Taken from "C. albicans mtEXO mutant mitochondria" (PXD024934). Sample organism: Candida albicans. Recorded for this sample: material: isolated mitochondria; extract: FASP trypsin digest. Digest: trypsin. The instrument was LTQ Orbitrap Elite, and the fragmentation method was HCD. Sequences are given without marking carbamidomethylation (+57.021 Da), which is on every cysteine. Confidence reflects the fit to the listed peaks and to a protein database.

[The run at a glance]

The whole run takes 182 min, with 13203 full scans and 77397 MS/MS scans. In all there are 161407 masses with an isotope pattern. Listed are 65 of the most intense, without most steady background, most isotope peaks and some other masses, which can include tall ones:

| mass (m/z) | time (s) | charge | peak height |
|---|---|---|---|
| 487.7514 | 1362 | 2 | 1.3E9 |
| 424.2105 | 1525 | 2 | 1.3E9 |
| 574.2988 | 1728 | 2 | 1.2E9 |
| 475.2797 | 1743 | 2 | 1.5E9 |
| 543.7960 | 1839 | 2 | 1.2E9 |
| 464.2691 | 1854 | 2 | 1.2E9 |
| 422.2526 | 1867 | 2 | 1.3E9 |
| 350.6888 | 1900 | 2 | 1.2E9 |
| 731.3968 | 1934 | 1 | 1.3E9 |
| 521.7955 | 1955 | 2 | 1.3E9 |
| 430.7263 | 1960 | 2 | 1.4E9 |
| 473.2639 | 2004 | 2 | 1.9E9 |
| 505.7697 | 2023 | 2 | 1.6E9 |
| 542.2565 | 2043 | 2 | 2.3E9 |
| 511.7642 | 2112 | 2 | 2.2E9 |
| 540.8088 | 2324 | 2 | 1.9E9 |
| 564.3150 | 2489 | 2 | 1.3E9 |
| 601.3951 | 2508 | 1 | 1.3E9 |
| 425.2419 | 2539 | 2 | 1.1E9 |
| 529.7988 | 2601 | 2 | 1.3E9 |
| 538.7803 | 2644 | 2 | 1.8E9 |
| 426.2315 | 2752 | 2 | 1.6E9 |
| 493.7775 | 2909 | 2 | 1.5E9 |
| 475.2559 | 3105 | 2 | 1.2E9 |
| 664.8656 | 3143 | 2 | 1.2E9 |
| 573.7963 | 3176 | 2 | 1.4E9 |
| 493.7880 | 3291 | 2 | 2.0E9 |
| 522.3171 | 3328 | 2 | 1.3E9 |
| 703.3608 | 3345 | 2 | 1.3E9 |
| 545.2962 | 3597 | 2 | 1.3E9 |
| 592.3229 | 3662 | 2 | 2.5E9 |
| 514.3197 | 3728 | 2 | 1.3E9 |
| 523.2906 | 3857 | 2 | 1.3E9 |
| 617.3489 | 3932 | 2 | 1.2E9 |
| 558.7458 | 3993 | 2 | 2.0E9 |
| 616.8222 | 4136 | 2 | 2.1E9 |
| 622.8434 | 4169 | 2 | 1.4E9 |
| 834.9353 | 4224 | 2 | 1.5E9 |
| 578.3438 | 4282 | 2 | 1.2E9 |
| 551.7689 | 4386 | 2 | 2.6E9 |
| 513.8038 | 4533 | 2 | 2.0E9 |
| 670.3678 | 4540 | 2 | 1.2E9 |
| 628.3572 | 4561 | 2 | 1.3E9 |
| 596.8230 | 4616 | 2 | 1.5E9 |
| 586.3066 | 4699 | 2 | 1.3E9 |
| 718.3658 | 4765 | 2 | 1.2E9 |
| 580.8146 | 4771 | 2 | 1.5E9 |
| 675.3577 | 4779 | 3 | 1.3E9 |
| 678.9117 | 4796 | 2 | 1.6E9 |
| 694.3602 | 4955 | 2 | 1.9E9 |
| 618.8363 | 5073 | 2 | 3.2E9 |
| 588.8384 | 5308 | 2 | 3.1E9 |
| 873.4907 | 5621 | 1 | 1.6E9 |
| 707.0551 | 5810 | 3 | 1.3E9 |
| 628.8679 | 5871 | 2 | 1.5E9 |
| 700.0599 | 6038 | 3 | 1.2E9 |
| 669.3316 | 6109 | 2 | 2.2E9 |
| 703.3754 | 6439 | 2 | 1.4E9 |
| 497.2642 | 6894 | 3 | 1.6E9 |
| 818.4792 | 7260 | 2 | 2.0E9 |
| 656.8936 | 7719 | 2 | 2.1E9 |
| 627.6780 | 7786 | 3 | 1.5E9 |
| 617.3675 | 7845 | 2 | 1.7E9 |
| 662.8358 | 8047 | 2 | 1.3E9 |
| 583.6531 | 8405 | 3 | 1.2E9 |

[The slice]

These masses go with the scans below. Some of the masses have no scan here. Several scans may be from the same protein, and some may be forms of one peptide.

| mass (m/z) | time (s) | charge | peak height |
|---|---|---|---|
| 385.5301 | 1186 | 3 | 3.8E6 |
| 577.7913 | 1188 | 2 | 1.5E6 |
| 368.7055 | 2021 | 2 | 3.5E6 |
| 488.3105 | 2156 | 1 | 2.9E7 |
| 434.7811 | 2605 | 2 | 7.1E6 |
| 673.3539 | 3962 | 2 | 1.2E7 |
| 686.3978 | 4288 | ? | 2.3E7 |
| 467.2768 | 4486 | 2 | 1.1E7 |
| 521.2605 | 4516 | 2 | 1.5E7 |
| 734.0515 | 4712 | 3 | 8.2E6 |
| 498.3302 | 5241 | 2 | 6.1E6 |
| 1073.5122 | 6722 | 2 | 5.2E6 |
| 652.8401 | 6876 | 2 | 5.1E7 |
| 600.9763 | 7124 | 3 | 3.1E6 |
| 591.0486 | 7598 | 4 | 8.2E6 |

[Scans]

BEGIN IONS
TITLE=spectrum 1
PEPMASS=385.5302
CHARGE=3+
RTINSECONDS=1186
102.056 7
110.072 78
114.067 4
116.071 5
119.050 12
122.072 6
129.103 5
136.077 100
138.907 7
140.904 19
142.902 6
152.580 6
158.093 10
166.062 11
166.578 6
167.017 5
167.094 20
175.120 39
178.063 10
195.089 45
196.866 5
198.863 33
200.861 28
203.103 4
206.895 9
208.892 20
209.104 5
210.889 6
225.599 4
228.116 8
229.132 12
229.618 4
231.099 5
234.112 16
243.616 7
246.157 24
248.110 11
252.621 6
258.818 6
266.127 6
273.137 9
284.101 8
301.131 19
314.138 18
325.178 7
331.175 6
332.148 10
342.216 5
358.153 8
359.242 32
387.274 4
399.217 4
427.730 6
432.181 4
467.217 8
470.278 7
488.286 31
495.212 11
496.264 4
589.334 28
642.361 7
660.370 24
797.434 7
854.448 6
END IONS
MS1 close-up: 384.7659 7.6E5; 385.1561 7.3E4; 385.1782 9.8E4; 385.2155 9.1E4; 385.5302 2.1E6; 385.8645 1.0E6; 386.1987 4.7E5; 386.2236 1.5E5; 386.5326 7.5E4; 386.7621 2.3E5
What each peak is: {"Imm-E": 102.056, "Imm-H": 110.072, "Imm-Y": 136.077, "y1-NH3": 158.093, "internal HG-CO": 167.094, "y1": 175.120, "internal HG": 195.089, "internal TE-CO": 203.103, "internal HA": 209.104, "y2-NH3": 229.132, "internal TE": 231.099, "y2": 246.157, "b4++": 248.110, "internal GHA": 266.127, "a2": 273.137, "b2": 301.131, "y9+++": 331.175, "internal HGH": 332.148, "y3-NH3": 342.216, "b3": 358.153, "y3": 359.242, "y7++": 399.217, "y8++": 427.730, "a4": 467.217, "y4-H2O": 470.278, "y4": 488.286, "b4": 495.212, "y9++": 496.264, "y5": 589.334, "y6-H2O": 642.361, "y6": 660.370, "y7": 797.434, "y8": 854.448}
Likeliest peptide: YHGHATEIAR - confident
Protein: Sphinganine kinase (LCB4, Q5A3L3)

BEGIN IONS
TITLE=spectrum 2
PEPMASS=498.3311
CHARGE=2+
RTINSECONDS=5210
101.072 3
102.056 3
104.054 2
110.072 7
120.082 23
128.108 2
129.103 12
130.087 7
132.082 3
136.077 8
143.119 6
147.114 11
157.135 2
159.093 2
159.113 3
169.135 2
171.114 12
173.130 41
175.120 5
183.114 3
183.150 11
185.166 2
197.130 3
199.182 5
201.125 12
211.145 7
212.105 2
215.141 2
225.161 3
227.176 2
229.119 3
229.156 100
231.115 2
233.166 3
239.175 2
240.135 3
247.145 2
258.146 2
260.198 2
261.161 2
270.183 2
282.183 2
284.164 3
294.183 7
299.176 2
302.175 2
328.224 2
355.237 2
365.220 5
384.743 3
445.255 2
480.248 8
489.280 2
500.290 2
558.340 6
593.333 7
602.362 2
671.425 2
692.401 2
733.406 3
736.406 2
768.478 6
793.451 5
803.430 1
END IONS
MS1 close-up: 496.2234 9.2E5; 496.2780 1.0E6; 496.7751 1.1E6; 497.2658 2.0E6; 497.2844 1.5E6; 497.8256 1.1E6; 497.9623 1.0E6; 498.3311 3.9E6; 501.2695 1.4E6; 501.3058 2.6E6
What each peak is: {"Imm-Q": 101.072, "y1": 175.120, "a2": 199.182, "b2": 227.176, "y7++": 384.743, "y4": 445.255, "y5": 558.340, "y6": 671.425, "y7": 768.478}
Likeliest peptide: ILPILQAAR via the M+1 peak - likely
Protein: Sphinganine kinase (LCB4, Q5A3L3), if the peptide is right

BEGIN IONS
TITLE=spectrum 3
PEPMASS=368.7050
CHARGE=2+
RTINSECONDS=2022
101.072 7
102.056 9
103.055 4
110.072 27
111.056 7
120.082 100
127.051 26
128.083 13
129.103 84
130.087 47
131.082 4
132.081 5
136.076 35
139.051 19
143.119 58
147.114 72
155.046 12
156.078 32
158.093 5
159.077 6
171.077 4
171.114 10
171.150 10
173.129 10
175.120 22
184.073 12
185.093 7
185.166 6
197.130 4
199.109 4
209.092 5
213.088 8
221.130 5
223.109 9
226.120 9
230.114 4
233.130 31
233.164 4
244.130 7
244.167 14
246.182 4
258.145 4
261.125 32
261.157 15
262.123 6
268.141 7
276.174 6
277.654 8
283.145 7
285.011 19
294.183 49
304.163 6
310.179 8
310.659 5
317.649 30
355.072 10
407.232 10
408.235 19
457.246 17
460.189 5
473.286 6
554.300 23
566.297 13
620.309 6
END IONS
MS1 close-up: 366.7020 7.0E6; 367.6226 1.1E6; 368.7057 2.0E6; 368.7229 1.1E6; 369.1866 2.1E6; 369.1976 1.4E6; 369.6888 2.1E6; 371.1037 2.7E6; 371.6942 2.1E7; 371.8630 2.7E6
What each peak is: no assignments
Likeliest peptide: no peptide assigned

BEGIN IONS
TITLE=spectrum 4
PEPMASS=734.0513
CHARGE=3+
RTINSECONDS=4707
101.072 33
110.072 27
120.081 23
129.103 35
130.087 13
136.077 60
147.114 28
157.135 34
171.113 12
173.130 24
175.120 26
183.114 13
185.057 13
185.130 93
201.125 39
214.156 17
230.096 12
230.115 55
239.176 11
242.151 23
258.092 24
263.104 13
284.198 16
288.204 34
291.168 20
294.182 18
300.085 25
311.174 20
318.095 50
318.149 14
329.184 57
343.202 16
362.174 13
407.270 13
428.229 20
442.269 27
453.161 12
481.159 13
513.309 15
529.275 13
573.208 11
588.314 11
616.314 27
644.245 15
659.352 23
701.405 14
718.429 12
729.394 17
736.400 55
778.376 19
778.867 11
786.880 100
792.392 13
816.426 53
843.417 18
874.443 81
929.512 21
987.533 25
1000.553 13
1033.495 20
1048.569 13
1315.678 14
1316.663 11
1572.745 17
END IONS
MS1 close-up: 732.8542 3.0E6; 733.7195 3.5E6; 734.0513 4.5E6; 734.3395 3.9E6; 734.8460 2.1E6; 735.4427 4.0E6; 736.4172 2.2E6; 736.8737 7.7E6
What each peak is: {"Imm-Q": 101.072, "Imm-H": 110.072, "y1-H2O": 129.103, "y1-NH3": 130.087, "y1": 147.114, "a2": 157.135, "b2": 185.130, "b3": 284.198, "y3": 291.168, "internal VTQ-H2O": 311.174, "internal VTQ": 329.184, "internal TQL": 343.202, "y4": 428.229, "internal VTQL": 442.269, "b5": 513.309, "y5": 529.275, "y6": 616.314, "y7": 729.394, "y16-NH3++": 778.376, "y16++": 786.880, "y8": 816.426, "y17++": 843.417, "y9": 929.512, "y10": 1000.553, "y14": 1315.678, "y16": 1572.745}
Likeliest peptide: IAVTQLPCGSGNALSLSTHGSK via the M+2 peak - confident
Protein: Sphinganine kinase (LCB4, Q5A3L3)

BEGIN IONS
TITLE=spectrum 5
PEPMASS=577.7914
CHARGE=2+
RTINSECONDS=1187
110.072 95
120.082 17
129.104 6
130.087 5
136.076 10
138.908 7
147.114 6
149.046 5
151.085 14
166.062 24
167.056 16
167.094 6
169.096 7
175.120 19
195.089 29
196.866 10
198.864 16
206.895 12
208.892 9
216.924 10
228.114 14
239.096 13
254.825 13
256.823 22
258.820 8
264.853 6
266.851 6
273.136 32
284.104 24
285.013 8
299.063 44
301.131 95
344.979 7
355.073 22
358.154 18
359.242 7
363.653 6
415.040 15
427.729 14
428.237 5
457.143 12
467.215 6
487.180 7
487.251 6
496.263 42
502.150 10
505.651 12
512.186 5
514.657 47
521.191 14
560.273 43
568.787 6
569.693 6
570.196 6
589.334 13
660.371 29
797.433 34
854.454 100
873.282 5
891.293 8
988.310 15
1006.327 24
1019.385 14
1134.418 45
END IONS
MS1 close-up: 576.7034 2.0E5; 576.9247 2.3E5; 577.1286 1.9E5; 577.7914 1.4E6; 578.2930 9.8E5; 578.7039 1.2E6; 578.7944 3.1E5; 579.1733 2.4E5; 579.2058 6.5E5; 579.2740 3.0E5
The same neutral mass as scan 1, in a different charge state and at about the same time. Recurring here: scan 1's y1, y3, y5, y6, y7, y8, y8++ and y9++.
What each peak is: {"Imm-H": 110.072, "Imm-Y": 136.076, "internal HG-CO": 167.094, "y1": 175.120, "internal HG": 195.089, "a2": 273.136, "b2": 301.131, "b3": 358.154, "y3": 359.242, "y8++": 427.729, "y9-H2O++": 487.251, "y9++": 496.263, "parent-H2O++": 568.787, "y5": 589.334, "y6": 660.371, "y7": 797.433, "y8": 854.454}
Likeliest peptide: YHGHATEIAR - confident
Protein: Sphinganine kinase (LCB4, Q5A3L3)

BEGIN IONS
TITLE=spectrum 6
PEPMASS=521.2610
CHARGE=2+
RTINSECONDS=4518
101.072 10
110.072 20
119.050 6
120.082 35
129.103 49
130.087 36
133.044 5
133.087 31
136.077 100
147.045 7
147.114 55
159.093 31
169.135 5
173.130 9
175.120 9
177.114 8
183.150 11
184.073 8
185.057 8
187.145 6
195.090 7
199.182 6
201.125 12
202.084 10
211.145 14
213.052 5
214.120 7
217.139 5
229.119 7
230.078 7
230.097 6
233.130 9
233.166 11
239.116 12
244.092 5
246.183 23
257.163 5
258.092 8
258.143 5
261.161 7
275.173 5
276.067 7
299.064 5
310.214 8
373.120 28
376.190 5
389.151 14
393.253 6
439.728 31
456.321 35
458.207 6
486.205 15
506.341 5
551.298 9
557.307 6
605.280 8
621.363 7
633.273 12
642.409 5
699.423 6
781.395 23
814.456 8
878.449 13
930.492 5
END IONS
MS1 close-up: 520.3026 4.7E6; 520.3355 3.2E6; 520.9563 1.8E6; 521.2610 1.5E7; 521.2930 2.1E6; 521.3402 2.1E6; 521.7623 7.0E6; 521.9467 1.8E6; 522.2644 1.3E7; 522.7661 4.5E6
What each peak is: {"Imm-F": 120.082, "y1-H2O": 129.103, "y1-NH3": 130.087, "Imm-C(cam)": 133.044, "Imm-Y": 136.077, "y1": 147.114, "a2": 233.130, "y2": 246.183, "internal PCD": 373.120, "internal DLF": 376.190, "internal CDL": 389.151, "y3": 393.253, "y7++": 439.728, "internal PCDL": 486.205, "y4": 506.341, "y5": 621.363, "internal PCDLF": 633.273, "y6": 781.395, "y7": 878.449}
Likeliest peptide: YPCDLFVK - confident
Protein: Sphinganine kinase (LCB4, Q5A3L3)

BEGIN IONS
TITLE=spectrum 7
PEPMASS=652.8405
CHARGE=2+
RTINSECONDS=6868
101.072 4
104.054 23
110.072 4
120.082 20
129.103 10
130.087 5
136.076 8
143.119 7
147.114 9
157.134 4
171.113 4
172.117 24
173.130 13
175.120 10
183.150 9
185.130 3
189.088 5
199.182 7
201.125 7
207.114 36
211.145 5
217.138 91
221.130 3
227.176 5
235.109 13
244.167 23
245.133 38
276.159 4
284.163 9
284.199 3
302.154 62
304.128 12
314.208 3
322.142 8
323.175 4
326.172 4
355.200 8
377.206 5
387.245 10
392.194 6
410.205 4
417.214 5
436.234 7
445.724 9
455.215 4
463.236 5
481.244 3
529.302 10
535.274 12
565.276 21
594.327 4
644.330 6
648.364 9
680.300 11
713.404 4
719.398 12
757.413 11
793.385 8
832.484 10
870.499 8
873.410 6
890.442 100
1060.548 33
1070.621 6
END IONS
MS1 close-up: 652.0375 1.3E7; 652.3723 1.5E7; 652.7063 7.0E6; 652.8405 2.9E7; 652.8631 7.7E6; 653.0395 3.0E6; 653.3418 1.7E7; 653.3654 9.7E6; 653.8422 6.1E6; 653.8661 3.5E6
What each peak is: {"Imm-M": 104.054, "Imm-F": 120.082, "internal IG-CO": 143.119, "internal IG": 171.113, "y1": 175.120, "internal LP-CO": 183.150, "internal LP": 211.145, "a2": 217.138, "b2": 245.133, "internal IGL": 284.199, "b3": 302.154, "internal PLD": 326.172, "y3": 436.234, "y7++": 445.724, "internal PLDE": 455.215, "y4": 565.276, "parent-NH3++": 644.330, "y5": 680.300, "y6": 793.385, "y7-NH3": 873.410, "y7": 890.442, "y9": 1060.548}
Likeliest peptide: MIGLPLDENFR - confident
Protein: Gly-Xaa carboxypeptidase (CAALFM_C403050CA, A0A1D8PLQ3)

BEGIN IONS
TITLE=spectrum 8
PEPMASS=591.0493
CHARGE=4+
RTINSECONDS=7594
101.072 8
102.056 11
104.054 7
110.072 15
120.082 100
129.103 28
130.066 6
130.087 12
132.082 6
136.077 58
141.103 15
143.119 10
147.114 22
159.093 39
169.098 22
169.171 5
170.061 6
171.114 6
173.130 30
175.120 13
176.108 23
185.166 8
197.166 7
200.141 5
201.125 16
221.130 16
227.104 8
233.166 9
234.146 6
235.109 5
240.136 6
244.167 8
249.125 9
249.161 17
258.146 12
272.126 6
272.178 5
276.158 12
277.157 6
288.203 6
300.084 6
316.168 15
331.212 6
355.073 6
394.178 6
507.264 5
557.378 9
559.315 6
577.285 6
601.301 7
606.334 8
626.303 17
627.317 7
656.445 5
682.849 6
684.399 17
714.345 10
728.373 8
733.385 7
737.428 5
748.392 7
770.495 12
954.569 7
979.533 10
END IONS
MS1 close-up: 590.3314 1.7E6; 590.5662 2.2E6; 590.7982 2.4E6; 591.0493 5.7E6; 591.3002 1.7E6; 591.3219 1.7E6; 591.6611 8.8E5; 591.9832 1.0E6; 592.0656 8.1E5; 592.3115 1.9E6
What each peak is: {"Imm-E": 102.056, "Imm-H": 110.072, "Imm-F": 120.082, "y1-H2O": 129.103, "y2-NH3++": 130.066, "y1-NH3": 130.087, "y1": 147.114, "a2": 221.130, "b2": 249.125, "y2-H2O": 258.146, "y2": 276.158, "internal PAF": 316.168, "y5": 577.285, "internal PAFIGD": 601.301, "y11++": 626.303, "y12++": 682.849, "y6": 714.345}
Likeliest peptide: FTPAFIGDFIGETHIHSVDEK via the M+1 peak - probable
Protein: Gly-Xaa carboxypeptidase (CAALFM_C403050CA, A0A1D8PLQ3)

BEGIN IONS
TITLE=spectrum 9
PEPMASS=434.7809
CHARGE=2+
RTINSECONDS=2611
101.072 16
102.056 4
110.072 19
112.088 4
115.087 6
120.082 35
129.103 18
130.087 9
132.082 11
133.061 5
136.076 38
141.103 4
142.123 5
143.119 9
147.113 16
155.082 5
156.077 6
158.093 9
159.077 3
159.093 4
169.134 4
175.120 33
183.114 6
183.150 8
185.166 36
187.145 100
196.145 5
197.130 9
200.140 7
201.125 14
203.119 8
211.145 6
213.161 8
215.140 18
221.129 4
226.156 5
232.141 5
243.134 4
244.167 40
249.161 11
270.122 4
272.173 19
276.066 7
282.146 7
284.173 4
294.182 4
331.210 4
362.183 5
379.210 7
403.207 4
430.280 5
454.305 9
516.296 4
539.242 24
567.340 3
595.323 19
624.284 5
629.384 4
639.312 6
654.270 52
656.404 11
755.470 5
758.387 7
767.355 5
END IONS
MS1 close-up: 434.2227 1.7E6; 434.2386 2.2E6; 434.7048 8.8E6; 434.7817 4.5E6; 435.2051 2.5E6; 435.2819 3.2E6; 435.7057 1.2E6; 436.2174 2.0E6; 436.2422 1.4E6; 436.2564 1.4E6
What each peak is: {"y1-H2O": 129.103, "y1-NH3": 130.087, "y1": 147.113, "a2": 185.166, "b2": 213.161, "y2-H2O": 226.156, "y2": 244.167, "y4": 454.305, "y6": 656.404, "y7": 755.470}
Likeliest peptide: IVTTPIPK - confident
Protein: Gly-Xaa carboxypeptidase (CAALFM_C403050CA, A0A1D8PLQ3)
Another precursor seems to contribute: TLDCFGR (2+, m/z 434.70): y1 175.120, b2 215.140, y2 232.141, y3 379.210, y4 539.242, y5 654.270, y6 767.355

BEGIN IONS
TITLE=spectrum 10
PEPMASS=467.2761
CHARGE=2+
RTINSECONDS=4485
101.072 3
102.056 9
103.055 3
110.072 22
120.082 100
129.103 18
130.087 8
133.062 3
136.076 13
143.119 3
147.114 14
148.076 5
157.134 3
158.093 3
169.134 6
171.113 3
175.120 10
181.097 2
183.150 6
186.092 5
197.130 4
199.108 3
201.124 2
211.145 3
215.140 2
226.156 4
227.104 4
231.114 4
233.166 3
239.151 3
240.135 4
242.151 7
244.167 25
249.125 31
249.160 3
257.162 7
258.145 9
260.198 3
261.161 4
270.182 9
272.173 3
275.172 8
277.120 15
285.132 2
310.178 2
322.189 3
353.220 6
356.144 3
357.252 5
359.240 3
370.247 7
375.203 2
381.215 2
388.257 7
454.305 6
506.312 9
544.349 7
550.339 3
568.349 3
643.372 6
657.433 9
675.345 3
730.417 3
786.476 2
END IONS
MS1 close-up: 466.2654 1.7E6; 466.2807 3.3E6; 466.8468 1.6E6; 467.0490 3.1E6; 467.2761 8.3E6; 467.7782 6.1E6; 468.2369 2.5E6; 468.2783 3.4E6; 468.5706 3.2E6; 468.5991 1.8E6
What each peak is: {"Imm-Q": 101.072, "Imm-E": 102.056, "Imm-F": 120.082, "y1-H2O": 129.103, "y1-NH3": 130.087, "internal LG-CO": 143.119, "y1": 147.114, "internal LG": 171.113, "internal IQ": 242.151, "y4++": 244.167, "a2": 249.125, "y2-H2O": 257.162, "y2-NH3": 258.145, "internal LGV": 270.182, "y2": 275.172, "b2": 277.120, "y3-H2O": 370.247, "y3": 388.257, "y5": 544.349, "y6": 657.433, "y7": 786.476}
Likeliest peptide: FELGVIQK - confident
Protein: Sphinganine kinase (LCB4, Q5A3L3)

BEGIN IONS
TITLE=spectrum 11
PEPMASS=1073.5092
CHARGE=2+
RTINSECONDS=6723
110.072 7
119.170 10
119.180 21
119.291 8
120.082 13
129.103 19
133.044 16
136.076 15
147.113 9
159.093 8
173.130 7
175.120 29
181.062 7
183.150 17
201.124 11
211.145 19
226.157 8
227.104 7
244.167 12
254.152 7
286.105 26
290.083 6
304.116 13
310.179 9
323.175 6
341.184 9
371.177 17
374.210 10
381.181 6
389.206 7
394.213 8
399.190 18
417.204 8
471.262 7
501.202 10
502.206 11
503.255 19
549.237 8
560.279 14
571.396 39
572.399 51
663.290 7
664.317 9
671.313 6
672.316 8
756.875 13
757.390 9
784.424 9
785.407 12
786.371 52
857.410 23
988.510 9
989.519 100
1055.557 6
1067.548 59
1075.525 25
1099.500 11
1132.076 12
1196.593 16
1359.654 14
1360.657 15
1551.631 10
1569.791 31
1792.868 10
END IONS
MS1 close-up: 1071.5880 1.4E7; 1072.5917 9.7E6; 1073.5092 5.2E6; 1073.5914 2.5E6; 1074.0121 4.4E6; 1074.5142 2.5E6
What each peak is: {"y1-H2O": 129.103, "Imm-C(cam)": 133.044, "Imm-Y": 136.076, "y1": 147.113, "b3-H2O": 286.105, "b3": 304.116, "y2": 310.179, "internal LCP": 371.177, "internal PLY": 374.210, "a4": 389.206, "b4-H2O": 399.190, "b4": 417.204, "internal PLYE": 503.255, "y4": 560.279, "y5-H2O": 671.313, "y13++": 785.407, "y6": 786.371, "y7": 857.410, "y9": 1067.548, "y10": 1196.593, "y11": 1359.654, "b12": 1360.657, "y13": 1569.791}
Likeliest peptide: ESSLCPLYEPIAPESYYK - confident
Protein: Gly-Xaa carboxypeptidase (CAALFM_C403050CA, A0A1D8PLQ3)

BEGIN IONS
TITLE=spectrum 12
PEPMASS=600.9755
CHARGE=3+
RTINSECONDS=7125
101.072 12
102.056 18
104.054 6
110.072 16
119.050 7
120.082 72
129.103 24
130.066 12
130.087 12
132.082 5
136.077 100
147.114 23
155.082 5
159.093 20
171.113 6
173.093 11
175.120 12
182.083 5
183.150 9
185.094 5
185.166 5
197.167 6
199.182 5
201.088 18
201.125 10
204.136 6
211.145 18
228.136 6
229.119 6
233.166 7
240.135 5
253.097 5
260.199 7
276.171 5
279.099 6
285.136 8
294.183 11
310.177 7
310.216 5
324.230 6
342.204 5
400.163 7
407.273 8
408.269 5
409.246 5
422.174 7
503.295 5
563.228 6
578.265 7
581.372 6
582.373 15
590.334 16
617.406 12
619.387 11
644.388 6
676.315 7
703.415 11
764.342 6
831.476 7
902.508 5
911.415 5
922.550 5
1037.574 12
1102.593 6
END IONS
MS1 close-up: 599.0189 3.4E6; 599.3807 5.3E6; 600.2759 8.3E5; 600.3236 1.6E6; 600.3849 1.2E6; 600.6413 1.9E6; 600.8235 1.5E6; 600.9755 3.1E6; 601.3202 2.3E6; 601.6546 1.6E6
What each peak is: {"Imm-Q": 101.072, "Imm-E": 102.056, "Imm-H": 110.072, "Imm-F": 120.082, "y1-H2O": 129.103, "y1-NH3": 130.087, "Imm-Y": 136.077, "y1": 147.114, "b2": 285.136, "y2": 310.177, "internal PLV": 310.216, "b3": 400.163, "y3": 409.246, "b4": 563.228, "y5": 619.387, "b5": 676.315}
Likeliest peptide: FHDYLEQTFPLVYK via the M+1 peak - confident
Protein: Gly-Xaa carboxypeptidase (CAALFM_C403050CA, A0A1D8PLQ3)

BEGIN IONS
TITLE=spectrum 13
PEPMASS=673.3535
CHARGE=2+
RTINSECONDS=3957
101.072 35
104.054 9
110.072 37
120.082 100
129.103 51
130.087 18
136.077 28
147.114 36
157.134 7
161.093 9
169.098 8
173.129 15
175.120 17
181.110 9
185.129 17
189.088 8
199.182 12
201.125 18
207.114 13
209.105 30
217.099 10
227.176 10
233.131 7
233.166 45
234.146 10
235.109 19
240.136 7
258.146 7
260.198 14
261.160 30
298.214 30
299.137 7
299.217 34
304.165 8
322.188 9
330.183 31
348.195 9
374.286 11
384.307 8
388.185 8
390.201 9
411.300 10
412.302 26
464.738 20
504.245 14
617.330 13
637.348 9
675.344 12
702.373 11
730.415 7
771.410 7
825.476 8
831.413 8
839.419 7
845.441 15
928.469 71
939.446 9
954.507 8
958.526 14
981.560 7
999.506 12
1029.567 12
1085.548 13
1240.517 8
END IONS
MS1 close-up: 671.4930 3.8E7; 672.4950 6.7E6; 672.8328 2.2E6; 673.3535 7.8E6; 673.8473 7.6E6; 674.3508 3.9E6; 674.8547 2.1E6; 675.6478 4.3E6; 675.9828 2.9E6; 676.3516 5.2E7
What each peak is: {"Imm-Q": 101.072, "y1-H2O": 129.103, "y1-NH3": 130.087, "y1": 147.114, "a2": 161.093, "b2": 189.088, "y2-H2O": 258.146, "b3-H2O": 299.137, "b4": 388.185, "y4": 390.201, "y5": 504.245, "y6": 617.330, "y7": 730.415, "y8": 845.441, "y9": 958.526, "y10": 1029.567}
Likeliest peptide: TSQALDIINGGEK - confident
Protein: Gly-Xaa carboxypeptidase (CAALFM_C403050CA, A0A1D8PLQ3)

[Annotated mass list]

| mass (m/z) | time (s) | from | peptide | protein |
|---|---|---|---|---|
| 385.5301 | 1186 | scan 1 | YHGHATEIAR | LCB4 |
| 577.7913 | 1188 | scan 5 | YHGHATEIAR | LCB4 |
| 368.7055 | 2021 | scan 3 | unlabelled | - |
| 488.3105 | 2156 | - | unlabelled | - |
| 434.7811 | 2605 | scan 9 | IVTTPIPK | Gly-Xaa carboxypeptidase (A0A1D8PLQ3) |
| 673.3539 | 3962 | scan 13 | TSQALDIINGGEK | Gly-Xaa carboxypeptidase (A0A1D8PLQ3) |
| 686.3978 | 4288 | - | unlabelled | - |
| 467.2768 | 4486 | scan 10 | FELGVIQK | LCB4 |
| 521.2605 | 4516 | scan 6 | YPCDLFVK | LCB4 |
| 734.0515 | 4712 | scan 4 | IAVTQLPCGSGNALSLSTHGSK via the M+2 peak | LCB4 |
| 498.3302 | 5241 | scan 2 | ILPILQAAR via the M+1 peak (uncertain) | LCB4, if the peptide is right |
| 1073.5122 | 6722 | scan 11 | ESSLCPLYEPIAPESYYK | Gly-Xaa carboxypeptidase (A0A1D8PLQ3) |
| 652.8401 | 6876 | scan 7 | MIGLPLDENFR | Gly-Xaa carboxypeptidase (A0A1D8PLQ3) |
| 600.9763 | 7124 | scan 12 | FHDYLEQTFPLVYK via the M+1 peak | Gly-Xaa carboxypeptidase (A0A1D8PLQ3) |
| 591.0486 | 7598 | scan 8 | FTPAFIGDFIGETHIHSVDEK via the M+1 peak | Gly-Xaa carboxypeptidase (A0A1D8PLQ3) |

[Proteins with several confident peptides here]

- Scans 1, 4, 5, 6 and 10: 4 peptides of Sphinganine kinase (LCB4, Q5A3L3). These scans cover residues 198-207, 247-268, 330-337 and 344-351 of its 530 residues. Scan 2 may belong here too.
- Scans 7, 8, 9, 11, 12 and 13: 6 peptides of Gly-Xaa carboxypeptidase (CAALFM_C403050CA, A0A1D8PLQ3). These scans cover residues 1-11, 43-68, 120-133, 388-400 and 532-552 of its 580 residues.